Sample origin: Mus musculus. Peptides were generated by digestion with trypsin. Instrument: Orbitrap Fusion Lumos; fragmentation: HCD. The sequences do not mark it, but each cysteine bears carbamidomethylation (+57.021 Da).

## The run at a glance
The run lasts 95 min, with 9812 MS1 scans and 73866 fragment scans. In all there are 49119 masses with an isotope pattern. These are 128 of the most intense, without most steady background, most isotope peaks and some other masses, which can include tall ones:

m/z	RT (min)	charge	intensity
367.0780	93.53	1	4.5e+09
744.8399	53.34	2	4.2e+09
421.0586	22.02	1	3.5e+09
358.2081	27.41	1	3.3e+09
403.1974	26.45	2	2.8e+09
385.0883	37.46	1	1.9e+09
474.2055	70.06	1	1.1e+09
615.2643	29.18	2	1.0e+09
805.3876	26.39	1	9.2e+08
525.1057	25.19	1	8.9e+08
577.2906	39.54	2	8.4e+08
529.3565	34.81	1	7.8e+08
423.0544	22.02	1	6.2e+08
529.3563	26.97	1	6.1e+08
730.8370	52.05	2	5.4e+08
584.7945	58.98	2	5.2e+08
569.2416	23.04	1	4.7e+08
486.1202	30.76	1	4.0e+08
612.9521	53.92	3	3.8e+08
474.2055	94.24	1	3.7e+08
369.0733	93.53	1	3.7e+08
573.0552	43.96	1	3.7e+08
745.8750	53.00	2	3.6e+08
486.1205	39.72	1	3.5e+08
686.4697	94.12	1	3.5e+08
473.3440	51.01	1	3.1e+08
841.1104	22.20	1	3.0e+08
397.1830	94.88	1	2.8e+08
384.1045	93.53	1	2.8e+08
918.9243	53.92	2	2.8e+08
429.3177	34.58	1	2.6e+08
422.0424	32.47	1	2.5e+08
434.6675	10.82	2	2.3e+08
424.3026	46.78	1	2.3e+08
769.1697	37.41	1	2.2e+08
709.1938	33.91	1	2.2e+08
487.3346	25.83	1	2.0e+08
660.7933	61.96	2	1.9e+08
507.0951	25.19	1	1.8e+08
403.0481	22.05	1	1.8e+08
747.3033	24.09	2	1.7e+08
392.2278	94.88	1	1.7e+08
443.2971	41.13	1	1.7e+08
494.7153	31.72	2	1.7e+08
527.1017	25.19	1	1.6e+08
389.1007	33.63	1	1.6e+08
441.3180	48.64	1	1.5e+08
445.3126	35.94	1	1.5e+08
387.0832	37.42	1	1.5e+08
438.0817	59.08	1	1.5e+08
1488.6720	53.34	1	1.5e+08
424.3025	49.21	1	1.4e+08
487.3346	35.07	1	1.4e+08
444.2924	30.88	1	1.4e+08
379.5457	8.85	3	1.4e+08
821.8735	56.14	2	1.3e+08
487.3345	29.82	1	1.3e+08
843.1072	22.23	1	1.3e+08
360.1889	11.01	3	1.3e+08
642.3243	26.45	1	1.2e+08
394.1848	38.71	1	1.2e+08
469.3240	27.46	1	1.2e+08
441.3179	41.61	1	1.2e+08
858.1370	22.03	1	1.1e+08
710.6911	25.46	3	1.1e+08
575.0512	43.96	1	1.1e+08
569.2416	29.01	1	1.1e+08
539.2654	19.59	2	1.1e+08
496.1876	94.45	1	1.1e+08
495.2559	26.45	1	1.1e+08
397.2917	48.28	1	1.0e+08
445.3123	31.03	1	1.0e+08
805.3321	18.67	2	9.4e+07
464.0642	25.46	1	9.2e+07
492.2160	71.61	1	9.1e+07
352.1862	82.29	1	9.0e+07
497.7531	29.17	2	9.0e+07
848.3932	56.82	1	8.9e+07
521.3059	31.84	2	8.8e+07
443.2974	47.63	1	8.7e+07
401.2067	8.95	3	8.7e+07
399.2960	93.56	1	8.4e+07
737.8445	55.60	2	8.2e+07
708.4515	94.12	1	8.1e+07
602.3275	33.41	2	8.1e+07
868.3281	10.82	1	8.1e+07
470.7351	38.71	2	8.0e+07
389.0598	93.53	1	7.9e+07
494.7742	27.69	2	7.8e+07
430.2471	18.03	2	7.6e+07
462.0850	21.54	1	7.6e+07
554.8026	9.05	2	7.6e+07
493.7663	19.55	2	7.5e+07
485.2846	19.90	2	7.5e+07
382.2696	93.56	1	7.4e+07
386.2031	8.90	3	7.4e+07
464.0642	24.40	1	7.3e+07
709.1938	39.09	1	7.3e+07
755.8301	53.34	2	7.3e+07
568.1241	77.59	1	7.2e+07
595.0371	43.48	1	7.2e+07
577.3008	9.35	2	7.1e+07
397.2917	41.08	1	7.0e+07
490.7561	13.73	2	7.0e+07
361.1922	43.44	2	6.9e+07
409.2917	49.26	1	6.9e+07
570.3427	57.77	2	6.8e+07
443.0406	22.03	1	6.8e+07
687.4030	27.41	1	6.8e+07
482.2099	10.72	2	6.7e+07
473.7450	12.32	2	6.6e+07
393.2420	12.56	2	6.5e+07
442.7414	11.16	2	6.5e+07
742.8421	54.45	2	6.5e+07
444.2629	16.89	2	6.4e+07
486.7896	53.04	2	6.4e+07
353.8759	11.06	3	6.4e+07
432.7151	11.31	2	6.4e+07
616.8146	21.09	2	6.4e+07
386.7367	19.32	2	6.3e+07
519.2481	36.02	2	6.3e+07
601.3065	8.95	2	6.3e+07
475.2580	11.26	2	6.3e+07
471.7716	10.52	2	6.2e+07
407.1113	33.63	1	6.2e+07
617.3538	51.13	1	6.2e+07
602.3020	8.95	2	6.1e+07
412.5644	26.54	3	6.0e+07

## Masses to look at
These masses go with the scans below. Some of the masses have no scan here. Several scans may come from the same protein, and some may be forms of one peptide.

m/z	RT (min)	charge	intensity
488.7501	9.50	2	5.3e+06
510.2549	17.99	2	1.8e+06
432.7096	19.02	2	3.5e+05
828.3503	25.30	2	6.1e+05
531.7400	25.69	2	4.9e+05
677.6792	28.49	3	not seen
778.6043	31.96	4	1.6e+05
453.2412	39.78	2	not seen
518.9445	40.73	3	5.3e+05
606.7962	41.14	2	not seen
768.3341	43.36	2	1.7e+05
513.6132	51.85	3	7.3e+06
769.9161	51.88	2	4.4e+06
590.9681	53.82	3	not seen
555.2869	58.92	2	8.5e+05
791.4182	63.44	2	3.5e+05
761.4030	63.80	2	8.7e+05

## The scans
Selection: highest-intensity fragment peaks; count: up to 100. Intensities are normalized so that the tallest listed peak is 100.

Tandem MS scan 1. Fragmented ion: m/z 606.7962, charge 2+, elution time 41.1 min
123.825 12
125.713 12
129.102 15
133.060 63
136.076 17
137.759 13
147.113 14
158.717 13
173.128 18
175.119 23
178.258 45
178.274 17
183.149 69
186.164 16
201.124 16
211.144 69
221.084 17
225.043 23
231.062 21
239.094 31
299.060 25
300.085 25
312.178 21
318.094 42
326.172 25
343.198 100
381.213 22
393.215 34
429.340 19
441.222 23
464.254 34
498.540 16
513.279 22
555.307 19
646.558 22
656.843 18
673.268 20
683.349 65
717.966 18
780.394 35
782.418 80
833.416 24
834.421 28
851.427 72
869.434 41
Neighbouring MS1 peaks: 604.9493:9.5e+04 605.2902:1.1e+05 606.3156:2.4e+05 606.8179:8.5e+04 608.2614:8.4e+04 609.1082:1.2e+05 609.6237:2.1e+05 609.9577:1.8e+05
Candidate: DDSLVELEHR
ID confidence: 99%
Source protein: Phospholipase DDHD1 (Ddhd1, Q80YA3)
Fragment assignments:
  175.119 y1
  231.062 b2
  300.085 b3-H2O
  312.178 y2
  318.094 b3
  441.222 y3
  683.349 y5
  782.418 y6

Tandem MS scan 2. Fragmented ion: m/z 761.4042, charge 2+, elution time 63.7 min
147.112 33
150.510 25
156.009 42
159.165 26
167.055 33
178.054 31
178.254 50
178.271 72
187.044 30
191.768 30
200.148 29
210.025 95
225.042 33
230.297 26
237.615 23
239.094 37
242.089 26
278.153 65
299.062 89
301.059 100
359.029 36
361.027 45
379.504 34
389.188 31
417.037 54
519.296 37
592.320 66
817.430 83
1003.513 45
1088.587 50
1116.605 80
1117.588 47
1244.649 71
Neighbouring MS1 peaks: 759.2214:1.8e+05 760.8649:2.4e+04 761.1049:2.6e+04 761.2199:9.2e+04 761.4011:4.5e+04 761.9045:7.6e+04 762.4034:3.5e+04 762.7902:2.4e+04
Candidate: [Gln->pyro-Glu]-QNRPIPQWIQMK
ID confidence: 99%
Source protein: Large ribosomal subunit protein eL39-like (Rpl39l, Q9CQD0)
Fragment assignments:
  147.112 y1
  278.153 y2
  389.188 y3-NH3
  519.296 y4
  592.320 b5
  817.430 b7
  1003.513 b8
  1116.605 b9
  1244.649 b10

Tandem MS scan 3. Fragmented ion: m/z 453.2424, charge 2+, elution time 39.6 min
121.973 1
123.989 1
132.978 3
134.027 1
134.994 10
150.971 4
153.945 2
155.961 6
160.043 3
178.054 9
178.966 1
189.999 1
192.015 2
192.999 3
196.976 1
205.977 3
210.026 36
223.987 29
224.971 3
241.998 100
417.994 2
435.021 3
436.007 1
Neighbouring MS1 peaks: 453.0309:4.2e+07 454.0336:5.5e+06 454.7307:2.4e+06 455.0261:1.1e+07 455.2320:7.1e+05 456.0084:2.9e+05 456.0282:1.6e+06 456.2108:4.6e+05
Candidate: M[Oxidation]DLVGNIK
ID confidence: 40%
Source protein: Pleckstrin homology domain-containing family A member 8 (Plekha8, Q80W71), if the peptide is right
Fragment assignments: -

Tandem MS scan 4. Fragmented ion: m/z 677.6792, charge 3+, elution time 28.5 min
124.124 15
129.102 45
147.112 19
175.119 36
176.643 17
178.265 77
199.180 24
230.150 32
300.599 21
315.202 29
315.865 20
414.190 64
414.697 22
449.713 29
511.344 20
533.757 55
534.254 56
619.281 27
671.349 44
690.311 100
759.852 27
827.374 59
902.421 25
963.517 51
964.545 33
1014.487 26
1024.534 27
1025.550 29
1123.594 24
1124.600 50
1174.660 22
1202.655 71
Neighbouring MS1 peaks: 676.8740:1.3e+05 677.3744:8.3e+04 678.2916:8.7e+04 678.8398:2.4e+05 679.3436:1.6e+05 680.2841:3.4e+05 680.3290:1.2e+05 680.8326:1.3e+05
Candidate: LLQRPPEEPAAHAFCHR picked at isotope +2
ID confidence: 90%
Source protein: Inhibin alpha chain (Inha, Q04997)
Fragment assignments:
  175.119 y1
  199.180 a2
  414.190 y6 2+
  449.713 y7 2+
  511.344 b4
  533.757 y9 2+
  534.254 y9 2+ isotope
  619.281 y4
  671.349 p-NH3 3+
  690.311 y5
  759.852 y13 2+
  827.374 y6
  963.517 b8
  1174.660 a11
  1202.655 b11

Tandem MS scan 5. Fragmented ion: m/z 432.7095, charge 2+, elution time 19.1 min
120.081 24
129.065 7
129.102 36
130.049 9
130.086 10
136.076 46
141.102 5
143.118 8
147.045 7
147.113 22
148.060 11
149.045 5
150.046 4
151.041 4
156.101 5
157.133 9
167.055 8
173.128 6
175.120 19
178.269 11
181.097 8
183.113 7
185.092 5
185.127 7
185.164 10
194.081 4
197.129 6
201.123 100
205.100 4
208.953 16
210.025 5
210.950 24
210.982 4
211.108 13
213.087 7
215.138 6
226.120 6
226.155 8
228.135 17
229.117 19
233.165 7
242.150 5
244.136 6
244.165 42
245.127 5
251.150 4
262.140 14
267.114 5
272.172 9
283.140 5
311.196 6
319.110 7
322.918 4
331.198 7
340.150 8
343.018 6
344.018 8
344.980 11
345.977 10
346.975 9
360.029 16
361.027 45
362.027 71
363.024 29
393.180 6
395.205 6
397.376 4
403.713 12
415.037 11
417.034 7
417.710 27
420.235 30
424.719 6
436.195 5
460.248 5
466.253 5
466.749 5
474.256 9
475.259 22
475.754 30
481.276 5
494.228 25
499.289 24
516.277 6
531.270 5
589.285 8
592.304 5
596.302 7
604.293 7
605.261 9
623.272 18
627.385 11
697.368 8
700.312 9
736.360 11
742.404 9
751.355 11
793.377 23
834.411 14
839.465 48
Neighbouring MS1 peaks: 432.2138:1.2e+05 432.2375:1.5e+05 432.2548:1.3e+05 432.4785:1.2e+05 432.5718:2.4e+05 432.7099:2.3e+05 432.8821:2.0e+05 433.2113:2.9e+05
Candidate: AGLETMDK
ID confidence: 90%
Source protein: Fatty-acid amide hydrolase 1 (Faah, O08914)
Fragment assignments:
  129.065 b2
  129.102 y1-H2O
  130.086 y1-NH3
  147.113 y1
  242.150 b3
  262.140 y2
  393.180 y3
  494.228 y4
  605.261 y5-H2O
  623.272 y5
  736.360 y6
  793.377 y7

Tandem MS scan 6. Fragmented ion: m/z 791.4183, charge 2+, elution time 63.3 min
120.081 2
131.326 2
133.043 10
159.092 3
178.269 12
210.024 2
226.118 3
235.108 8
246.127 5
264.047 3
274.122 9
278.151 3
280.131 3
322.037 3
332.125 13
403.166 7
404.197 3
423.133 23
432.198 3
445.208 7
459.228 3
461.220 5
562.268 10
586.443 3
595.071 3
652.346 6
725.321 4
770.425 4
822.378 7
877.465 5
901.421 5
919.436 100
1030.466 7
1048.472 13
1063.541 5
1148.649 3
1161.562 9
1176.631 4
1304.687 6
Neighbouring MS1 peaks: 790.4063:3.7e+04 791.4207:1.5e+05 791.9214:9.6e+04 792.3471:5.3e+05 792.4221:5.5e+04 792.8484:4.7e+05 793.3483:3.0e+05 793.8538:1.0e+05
Candidate: [Carbamyl]-QNRPIPQWIQMK
ID confidence: 35%
Source protein: Large ribosomal subunit protein eL39-like (Rpl39l, Q9CQD0), if the peptide is right
Fragment assignments:
  159.092 imm. W
  278.151 y2
  652.346 b5
  877.465 b7
  1063.541 b8
  1176.631 b9
  1304.687 b10

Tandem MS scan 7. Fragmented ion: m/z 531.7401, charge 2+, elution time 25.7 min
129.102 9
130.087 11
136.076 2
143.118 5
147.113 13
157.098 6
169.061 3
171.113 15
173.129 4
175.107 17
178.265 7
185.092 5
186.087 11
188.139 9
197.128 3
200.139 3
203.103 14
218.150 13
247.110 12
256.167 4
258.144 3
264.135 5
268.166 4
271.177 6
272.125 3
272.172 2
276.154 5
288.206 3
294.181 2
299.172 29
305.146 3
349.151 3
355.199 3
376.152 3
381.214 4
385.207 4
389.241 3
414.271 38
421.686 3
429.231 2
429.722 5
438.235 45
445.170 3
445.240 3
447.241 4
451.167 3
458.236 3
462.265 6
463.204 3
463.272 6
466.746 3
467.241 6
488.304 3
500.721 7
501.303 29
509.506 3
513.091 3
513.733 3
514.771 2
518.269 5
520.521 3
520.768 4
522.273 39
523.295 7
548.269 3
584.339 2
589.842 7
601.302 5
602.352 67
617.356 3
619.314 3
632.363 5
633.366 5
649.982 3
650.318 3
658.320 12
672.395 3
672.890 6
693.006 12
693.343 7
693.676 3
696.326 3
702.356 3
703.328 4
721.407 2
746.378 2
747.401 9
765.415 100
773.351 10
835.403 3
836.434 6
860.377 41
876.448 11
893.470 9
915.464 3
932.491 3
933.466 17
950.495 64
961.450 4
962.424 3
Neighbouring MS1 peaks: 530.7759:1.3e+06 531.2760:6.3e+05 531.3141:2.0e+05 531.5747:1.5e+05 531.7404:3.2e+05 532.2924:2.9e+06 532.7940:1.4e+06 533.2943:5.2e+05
Candidate: TTSDGGYSFK
ID confidence: 98%
Source protein: Inhibin alpha chain (Inha, Q04997)
Fragment assignments:
  129.102 y1-H2O
  130.087 y1-NH3
  136.076 imm. Y
  147.113 y1
  175.107 a2
  185.092 b2-H2O
  203.103 b2
  272.125 b3-H2O
  294.181 y2
  381.214 y3
  421.686 y8-H2O 2+
  601.302 y5
  658.320 y6
  773.351 y7
  860.377 y8

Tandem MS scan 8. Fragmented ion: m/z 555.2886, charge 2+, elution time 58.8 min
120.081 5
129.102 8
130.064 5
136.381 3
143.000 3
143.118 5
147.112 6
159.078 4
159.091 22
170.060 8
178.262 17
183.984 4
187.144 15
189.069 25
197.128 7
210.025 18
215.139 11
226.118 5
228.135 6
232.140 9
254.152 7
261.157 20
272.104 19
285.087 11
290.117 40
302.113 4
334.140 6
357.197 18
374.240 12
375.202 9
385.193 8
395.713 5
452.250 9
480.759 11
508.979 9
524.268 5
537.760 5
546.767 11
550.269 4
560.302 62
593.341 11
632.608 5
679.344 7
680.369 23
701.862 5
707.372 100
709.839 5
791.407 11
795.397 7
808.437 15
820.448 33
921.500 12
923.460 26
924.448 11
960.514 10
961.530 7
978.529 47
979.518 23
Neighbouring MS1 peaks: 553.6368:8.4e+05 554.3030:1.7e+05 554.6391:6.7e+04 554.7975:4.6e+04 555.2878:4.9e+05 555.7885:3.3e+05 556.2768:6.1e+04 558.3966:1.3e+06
Candidate: MGTLFGELNK
ID confidence: 99%
Source protein: Uncharacterized protein FAM241A (Fam241a, Q9CZL2)
Fragment assignments:
  120.081 imm. F
  129.102 y1-H2O
  147.112 y1
  159.078 int(GT)
  187.144 int(TL-CO)
  189.069 b2
  197.128 int(TL-H2O)
  215.139 int(TL)
  228.135 int(LN)
  261.157 y2
  272.104 b3-H2O
  290.117 b3
  334.140 int(FGE)
  374.240 y3
  385.193 b4-H2O
  452.250 y8-H2O 2+
  480.759 y9-H2O 2+
  550.269 b5
  560.302 y5
  707.372 y6
  820.448 y7
  921.500 y8
  960.514 y9-H2O
  978.529 y9

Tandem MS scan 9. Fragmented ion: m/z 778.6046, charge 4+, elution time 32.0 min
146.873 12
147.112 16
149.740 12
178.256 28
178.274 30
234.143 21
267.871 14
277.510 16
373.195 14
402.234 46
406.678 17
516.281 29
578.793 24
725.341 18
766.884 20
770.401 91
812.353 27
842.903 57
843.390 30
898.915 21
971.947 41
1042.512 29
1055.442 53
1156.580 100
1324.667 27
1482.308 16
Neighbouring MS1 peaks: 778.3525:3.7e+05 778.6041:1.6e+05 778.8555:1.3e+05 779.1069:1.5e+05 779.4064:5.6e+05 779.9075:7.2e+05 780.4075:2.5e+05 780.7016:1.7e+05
Candidate: RPQDEGEQDIEEPQNHSGEPIGDDYKK picked at isotope +1
ID confidence: 60%
Source protein: Uncharacterized protein FAM241A (Fam241a, Q9CZL2), if the peptide is right
Fragment assignments:
  147.112 y1
  406.678 b7 2+
  725.341 y6
  812.353 b7
  842.903 y15 2+
  898.915 y16-NH3 2+
  971.947 y17 2+
  1055.442 b9

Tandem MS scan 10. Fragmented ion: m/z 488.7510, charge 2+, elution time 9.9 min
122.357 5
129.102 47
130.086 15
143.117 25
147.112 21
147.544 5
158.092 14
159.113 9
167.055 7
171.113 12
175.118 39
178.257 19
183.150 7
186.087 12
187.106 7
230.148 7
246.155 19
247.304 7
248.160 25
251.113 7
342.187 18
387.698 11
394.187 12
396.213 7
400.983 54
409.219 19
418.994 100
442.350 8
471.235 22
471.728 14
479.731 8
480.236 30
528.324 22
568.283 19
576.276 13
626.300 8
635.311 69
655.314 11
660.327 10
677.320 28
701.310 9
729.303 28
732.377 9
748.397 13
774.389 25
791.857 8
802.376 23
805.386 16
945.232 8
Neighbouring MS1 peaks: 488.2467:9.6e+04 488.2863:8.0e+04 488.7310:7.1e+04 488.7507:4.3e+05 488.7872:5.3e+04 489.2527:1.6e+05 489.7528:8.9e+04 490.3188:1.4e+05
Candidate: GQRPESFR
ID confidence: 98%
Source protein: Sigma intracellular receptor 2 (Tmem97, Q8VD00)
Fragment assignments:
  158.092 a2
  175.118 y1
  186.087 b2
  342.187 b3
  387.698 y6-NH3 2+
  396.213 y6 2+
  409.219 y3
  480.236 p-NH3 2+
  568.283 b5
  635.311 y5
  655.314 b6
  774.389 y6-NH3
  802.376 b7

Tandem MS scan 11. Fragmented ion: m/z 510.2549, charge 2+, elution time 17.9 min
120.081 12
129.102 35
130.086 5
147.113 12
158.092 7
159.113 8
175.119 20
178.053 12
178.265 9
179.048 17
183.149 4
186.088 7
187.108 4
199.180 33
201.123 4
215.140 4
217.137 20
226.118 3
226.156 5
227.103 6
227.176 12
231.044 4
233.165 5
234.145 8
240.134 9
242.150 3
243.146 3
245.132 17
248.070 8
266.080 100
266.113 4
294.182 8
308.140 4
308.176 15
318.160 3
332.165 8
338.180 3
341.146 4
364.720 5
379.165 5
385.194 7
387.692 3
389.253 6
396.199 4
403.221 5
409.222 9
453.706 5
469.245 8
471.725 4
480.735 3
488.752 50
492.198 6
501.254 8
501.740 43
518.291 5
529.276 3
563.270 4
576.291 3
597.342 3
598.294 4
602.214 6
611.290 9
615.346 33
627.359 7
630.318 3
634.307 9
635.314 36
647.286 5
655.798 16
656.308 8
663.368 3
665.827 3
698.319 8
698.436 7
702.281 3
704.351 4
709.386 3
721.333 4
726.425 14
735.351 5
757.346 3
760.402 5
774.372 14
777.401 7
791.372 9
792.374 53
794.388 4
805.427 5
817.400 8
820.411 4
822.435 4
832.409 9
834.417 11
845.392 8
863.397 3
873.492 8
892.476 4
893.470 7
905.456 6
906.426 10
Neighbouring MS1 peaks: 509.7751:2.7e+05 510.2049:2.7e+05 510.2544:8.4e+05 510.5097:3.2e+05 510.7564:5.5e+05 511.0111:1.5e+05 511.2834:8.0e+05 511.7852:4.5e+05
Candidate: unknown

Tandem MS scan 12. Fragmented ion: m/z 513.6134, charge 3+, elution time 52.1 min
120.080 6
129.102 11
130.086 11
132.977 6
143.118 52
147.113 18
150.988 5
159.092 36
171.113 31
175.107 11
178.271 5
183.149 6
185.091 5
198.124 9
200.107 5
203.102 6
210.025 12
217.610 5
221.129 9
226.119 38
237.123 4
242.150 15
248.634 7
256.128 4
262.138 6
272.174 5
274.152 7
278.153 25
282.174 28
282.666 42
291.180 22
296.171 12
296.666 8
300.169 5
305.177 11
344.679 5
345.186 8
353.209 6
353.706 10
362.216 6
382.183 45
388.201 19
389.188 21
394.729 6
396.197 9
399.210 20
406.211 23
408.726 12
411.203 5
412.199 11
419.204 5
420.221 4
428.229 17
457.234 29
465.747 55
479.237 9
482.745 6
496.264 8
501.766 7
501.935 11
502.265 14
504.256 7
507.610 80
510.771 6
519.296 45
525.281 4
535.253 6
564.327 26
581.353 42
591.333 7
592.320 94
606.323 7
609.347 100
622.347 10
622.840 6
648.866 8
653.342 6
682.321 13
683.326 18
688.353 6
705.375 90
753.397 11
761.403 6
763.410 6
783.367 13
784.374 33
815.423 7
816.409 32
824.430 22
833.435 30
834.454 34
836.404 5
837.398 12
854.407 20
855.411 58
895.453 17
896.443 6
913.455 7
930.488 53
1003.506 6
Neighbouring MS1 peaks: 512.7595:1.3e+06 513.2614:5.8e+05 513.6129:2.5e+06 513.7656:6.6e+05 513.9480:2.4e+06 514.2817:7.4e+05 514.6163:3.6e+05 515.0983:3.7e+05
Compared with scan 2, the neutral mass is about 17.02 Da heavier. The peaks in common include that scan's y1, y2 and y4. Moved by the same mass: that scan's b5 to 609.347, b7 to 834.454.
Candidate: QNRPIPQWIQMK
ID confidence: 99%
Source protein: Large ribosomal subunit protein eL39-like (Rpl39l, Q9CQD0)
Fragment assignments:
  129.102 y1-H2O
  130.086 y1-NH3
  147.113 y1
  159.092 imm. W
  198.124 int(PQ-CO)
  200.107 b3 2+
  226.119 int(PQ)
  248.634 b4 2+
  272.174 int(WI-CO)
  278.153 y2
  296.171 b5-H2O 2+
  296.666 b5-NH3 2+
  300.169 int(WI)
  305.177 b5 2+
  344.679 y5-NH3 2+
  345.186 b6-NH3 2+
  353.706 b6 2+
  382.183 b3-NH3
  388.201 y3-H2O
  389.188 y3-NH3
  399.210 b3
  406.211 y3
  408.726 b7-H2O 2+
  412.199 int(PQW)
  428.229 int(QWI)
  457.234 y7-NH3 2+
  465.747 y7 2+
  479.237 b4-NH3
  496.264 b4
  501.766 b8-H2O 2+
  502.265 y4-NH3
  507.610 p-H2O 3+
  510.771 b8 2+
  519.296 y4
  525.281 int(IPQW)
  581.353 a5
  591.333 b5-H2O
  592.320 b5-NH3
  609.347 b5
  648.866 y10 2+
  653.342 int(PQWIQ)
  688.353 y5-NH3
  705.375 y5
  816.409 y6-NH3
  833.435 y6
  834.454 b7
  913.455 y7-NH3
  930.488 y7
  1003.506 b8-NH3
Likely interfering peptide: GLATFCLDK (2+, m/z 512.76): b2 171.113, b3 242.150, y2 262.138, y4 535.253, y5 682.321, y6 783.367, y7 854.407

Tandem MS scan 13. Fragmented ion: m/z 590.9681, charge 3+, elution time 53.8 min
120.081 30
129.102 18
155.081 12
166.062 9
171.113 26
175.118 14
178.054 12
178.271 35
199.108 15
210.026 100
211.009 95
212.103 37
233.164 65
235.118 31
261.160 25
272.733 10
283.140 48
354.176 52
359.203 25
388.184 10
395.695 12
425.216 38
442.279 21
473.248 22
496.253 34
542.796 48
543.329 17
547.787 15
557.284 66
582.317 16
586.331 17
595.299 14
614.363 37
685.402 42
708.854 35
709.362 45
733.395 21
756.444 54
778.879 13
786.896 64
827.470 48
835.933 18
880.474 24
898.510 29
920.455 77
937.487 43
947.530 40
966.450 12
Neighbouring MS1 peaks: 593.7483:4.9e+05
Candidate: TPGVVENHGFFLNPSR
ID confidence: 99%
Source protein: Ubiquitin conjugation factor E4 A (Ube4a, E9Q735)
Fragment assignments:
  120.081 imm. F
  171.113 a2
  175.118 y1
  199.108 b2
  359.203 y3
  473.248 y4
  557.284 y15 3+
  586.331 y5
  708.854 y12 2+
  733.395 y6
  786.896 y14 2+
  880.474 y7
  920.455 y8-NH3
  937.487 y8

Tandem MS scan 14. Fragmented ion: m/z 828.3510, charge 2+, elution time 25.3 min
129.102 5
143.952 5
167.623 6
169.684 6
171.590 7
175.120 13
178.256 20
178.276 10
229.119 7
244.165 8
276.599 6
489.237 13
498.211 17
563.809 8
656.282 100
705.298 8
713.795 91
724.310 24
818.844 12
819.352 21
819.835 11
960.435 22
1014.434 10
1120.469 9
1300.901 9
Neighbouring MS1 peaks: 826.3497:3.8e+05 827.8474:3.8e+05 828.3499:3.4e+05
Candidate: LDDSSCPRPECYR picked at isotope +1
ID confidence: 99%
Source protein: Eukaryotic translation initiation factor 2 subunit 3, Y-linked (Eif2s3y, Q9Z0N2)
Fragment assignments:
  175.120 y1
  229.119 b2
  489.237 y7 2+
  498.211 y3
  656.282 y10 2+
  713.795 y11 2+
  724.310 y5
  818.844 p-H2O 2+
  819.352 p-NH3 2+
  960.435 y7-NH3
  1120.469 y8-NH3

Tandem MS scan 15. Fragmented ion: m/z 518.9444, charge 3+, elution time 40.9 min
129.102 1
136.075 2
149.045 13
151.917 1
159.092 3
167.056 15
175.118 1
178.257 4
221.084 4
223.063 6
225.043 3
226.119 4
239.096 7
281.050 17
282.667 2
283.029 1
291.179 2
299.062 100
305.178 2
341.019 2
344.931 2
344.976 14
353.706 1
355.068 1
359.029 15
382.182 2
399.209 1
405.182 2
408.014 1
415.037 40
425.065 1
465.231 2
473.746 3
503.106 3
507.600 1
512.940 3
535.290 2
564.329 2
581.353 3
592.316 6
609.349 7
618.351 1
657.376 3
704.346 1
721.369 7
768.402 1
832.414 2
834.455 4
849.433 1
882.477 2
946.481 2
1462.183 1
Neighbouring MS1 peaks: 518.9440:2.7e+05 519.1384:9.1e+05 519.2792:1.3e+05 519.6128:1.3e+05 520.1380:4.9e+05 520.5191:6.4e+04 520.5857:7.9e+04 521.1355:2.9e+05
Compared with scan 12, this peptide measures about 15.99 Da heavier. Shared peaks include scan 12's b3, b5, b5 2+, b6 2+ and b7. Shifted by that mass, divided by the ion's charge: that scan's y4 to 535.290, y5 to 721.369, y6 to 849.433, y7 to 946.481, y7 2+ to 473.746.
Candidate: QNRPIPQWIQM[Oxidation]K
ID confidence: 90%
Source protein: Large ribosomal subunit protein eL39-like (Rpl39l, Q9CQD0)
Fragment assignments:
  129.102 y1-H2O
  159.092 imm. W
  305.178 b5 2+
  353.706 b6 2+
  382.182 b3-NH3
  399.209 b3
  405.182 y3-NH3
  465.231 y7-NH3 2+
  473.746 y7 2+
  512.940 p-H2O 3+
  535.290 y4
  581.353 a5
  592.316 b5-NH3
  609.349 b5
  657.376 y5-CH4SO
  704.346 y5-NH3
  721.369 y5
  832.414 y6-NH3
  834.455 b7
  849.433 y6
  946.481 y7

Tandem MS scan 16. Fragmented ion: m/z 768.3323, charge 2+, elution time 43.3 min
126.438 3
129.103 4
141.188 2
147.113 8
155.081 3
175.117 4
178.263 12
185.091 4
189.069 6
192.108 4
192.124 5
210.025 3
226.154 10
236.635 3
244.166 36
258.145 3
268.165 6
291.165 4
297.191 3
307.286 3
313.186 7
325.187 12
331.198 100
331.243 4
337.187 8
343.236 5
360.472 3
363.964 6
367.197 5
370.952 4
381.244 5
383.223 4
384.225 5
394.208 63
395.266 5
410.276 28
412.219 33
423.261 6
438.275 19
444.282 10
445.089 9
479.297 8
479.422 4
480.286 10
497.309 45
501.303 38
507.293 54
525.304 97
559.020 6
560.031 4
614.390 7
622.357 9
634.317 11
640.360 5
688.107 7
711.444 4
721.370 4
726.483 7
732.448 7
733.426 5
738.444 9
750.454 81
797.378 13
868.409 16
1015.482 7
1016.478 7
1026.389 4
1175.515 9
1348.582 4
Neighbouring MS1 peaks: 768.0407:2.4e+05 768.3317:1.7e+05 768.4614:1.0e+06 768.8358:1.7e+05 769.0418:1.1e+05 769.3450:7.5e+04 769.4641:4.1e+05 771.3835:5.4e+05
Candidate: GMATCFAYGQTGSGK
ID confidence: 90%
Source protein: Kinesin-like protein KIF2A (Kif2a, P28740) (or a close relative)
Fragment assignments:
  129.103 y1-H2O
  147.113 y1
  189.069 b2
  291.165 y3
  634.317 y7
  797.378 y8
  868.409 y9
  1015.482 y10
  1016.478 y10 isotope
  1175.515 y11

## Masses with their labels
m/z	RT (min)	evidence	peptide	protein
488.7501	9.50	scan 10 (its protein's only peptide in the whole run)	GQRPESFR	Tmem97 (rests on one peptide)
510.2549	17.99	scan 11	unknown	-
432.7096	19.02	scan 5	AGLETMDK	Faah
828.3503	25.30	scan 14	LDDSSCPRPECYR picked at isotope +1	Eif2s3y
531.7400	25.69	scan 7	TTSDGGYSFK	Inha
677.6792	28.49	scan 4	LLQRPPEEPAAHAFCHR picked at isotope +2	Inha
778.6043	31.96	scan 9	RPQDEGEQDIEEPQNHSGEPIGDDYKK picked at isotope +1 (uncertain)	Fam241a, if the peptide is right
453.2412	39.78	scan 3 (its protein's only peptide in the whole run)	M[Oxidation]DLVGNIK (only a guess)	Plekha8, if the peptide is right (rests on one peptide)
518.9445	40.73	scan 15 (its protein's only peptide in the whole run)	QNRPIPQWIQM[Oxidation]K	Rpl39l (rests on one peptide)
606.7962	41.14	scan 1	DDSLVELEHR	Ddhd1
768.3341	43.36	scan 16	GMATCFAYGQTGSGK	Kif2a (or a close relative)
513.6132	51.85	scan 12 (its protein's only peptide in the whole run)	QNRPIPQWIQMK	Rpl39l (rests on one peptide)
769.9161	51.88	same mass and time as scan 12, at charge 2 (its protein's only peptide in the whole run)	QNRPIPQWIQMK	Rpl39l (rests on one peptide)
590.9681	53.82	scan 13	TPGVVENHGFFLNPSR	Ube4a
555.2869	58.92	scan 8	MGTLFGELNK	Fam241a
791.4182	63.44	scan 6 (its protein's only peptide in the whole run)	[Carbamyl]-QNRPIPQWIQMK (only a guess)	Rpl39l, if the peptide is right (rests on one peptide)
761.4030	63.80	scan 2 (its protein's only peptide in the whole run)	[Gln->pyro-Glu]-QNRPIPQWIQMK	Rpl39l (rests on one peptide)

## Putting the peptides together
- Scans 4 and 7: 2 peptides of Inhibin alpha chain (Inha, Q04997). These scans cover residues 249-265 and 342-351 of its 366 residues.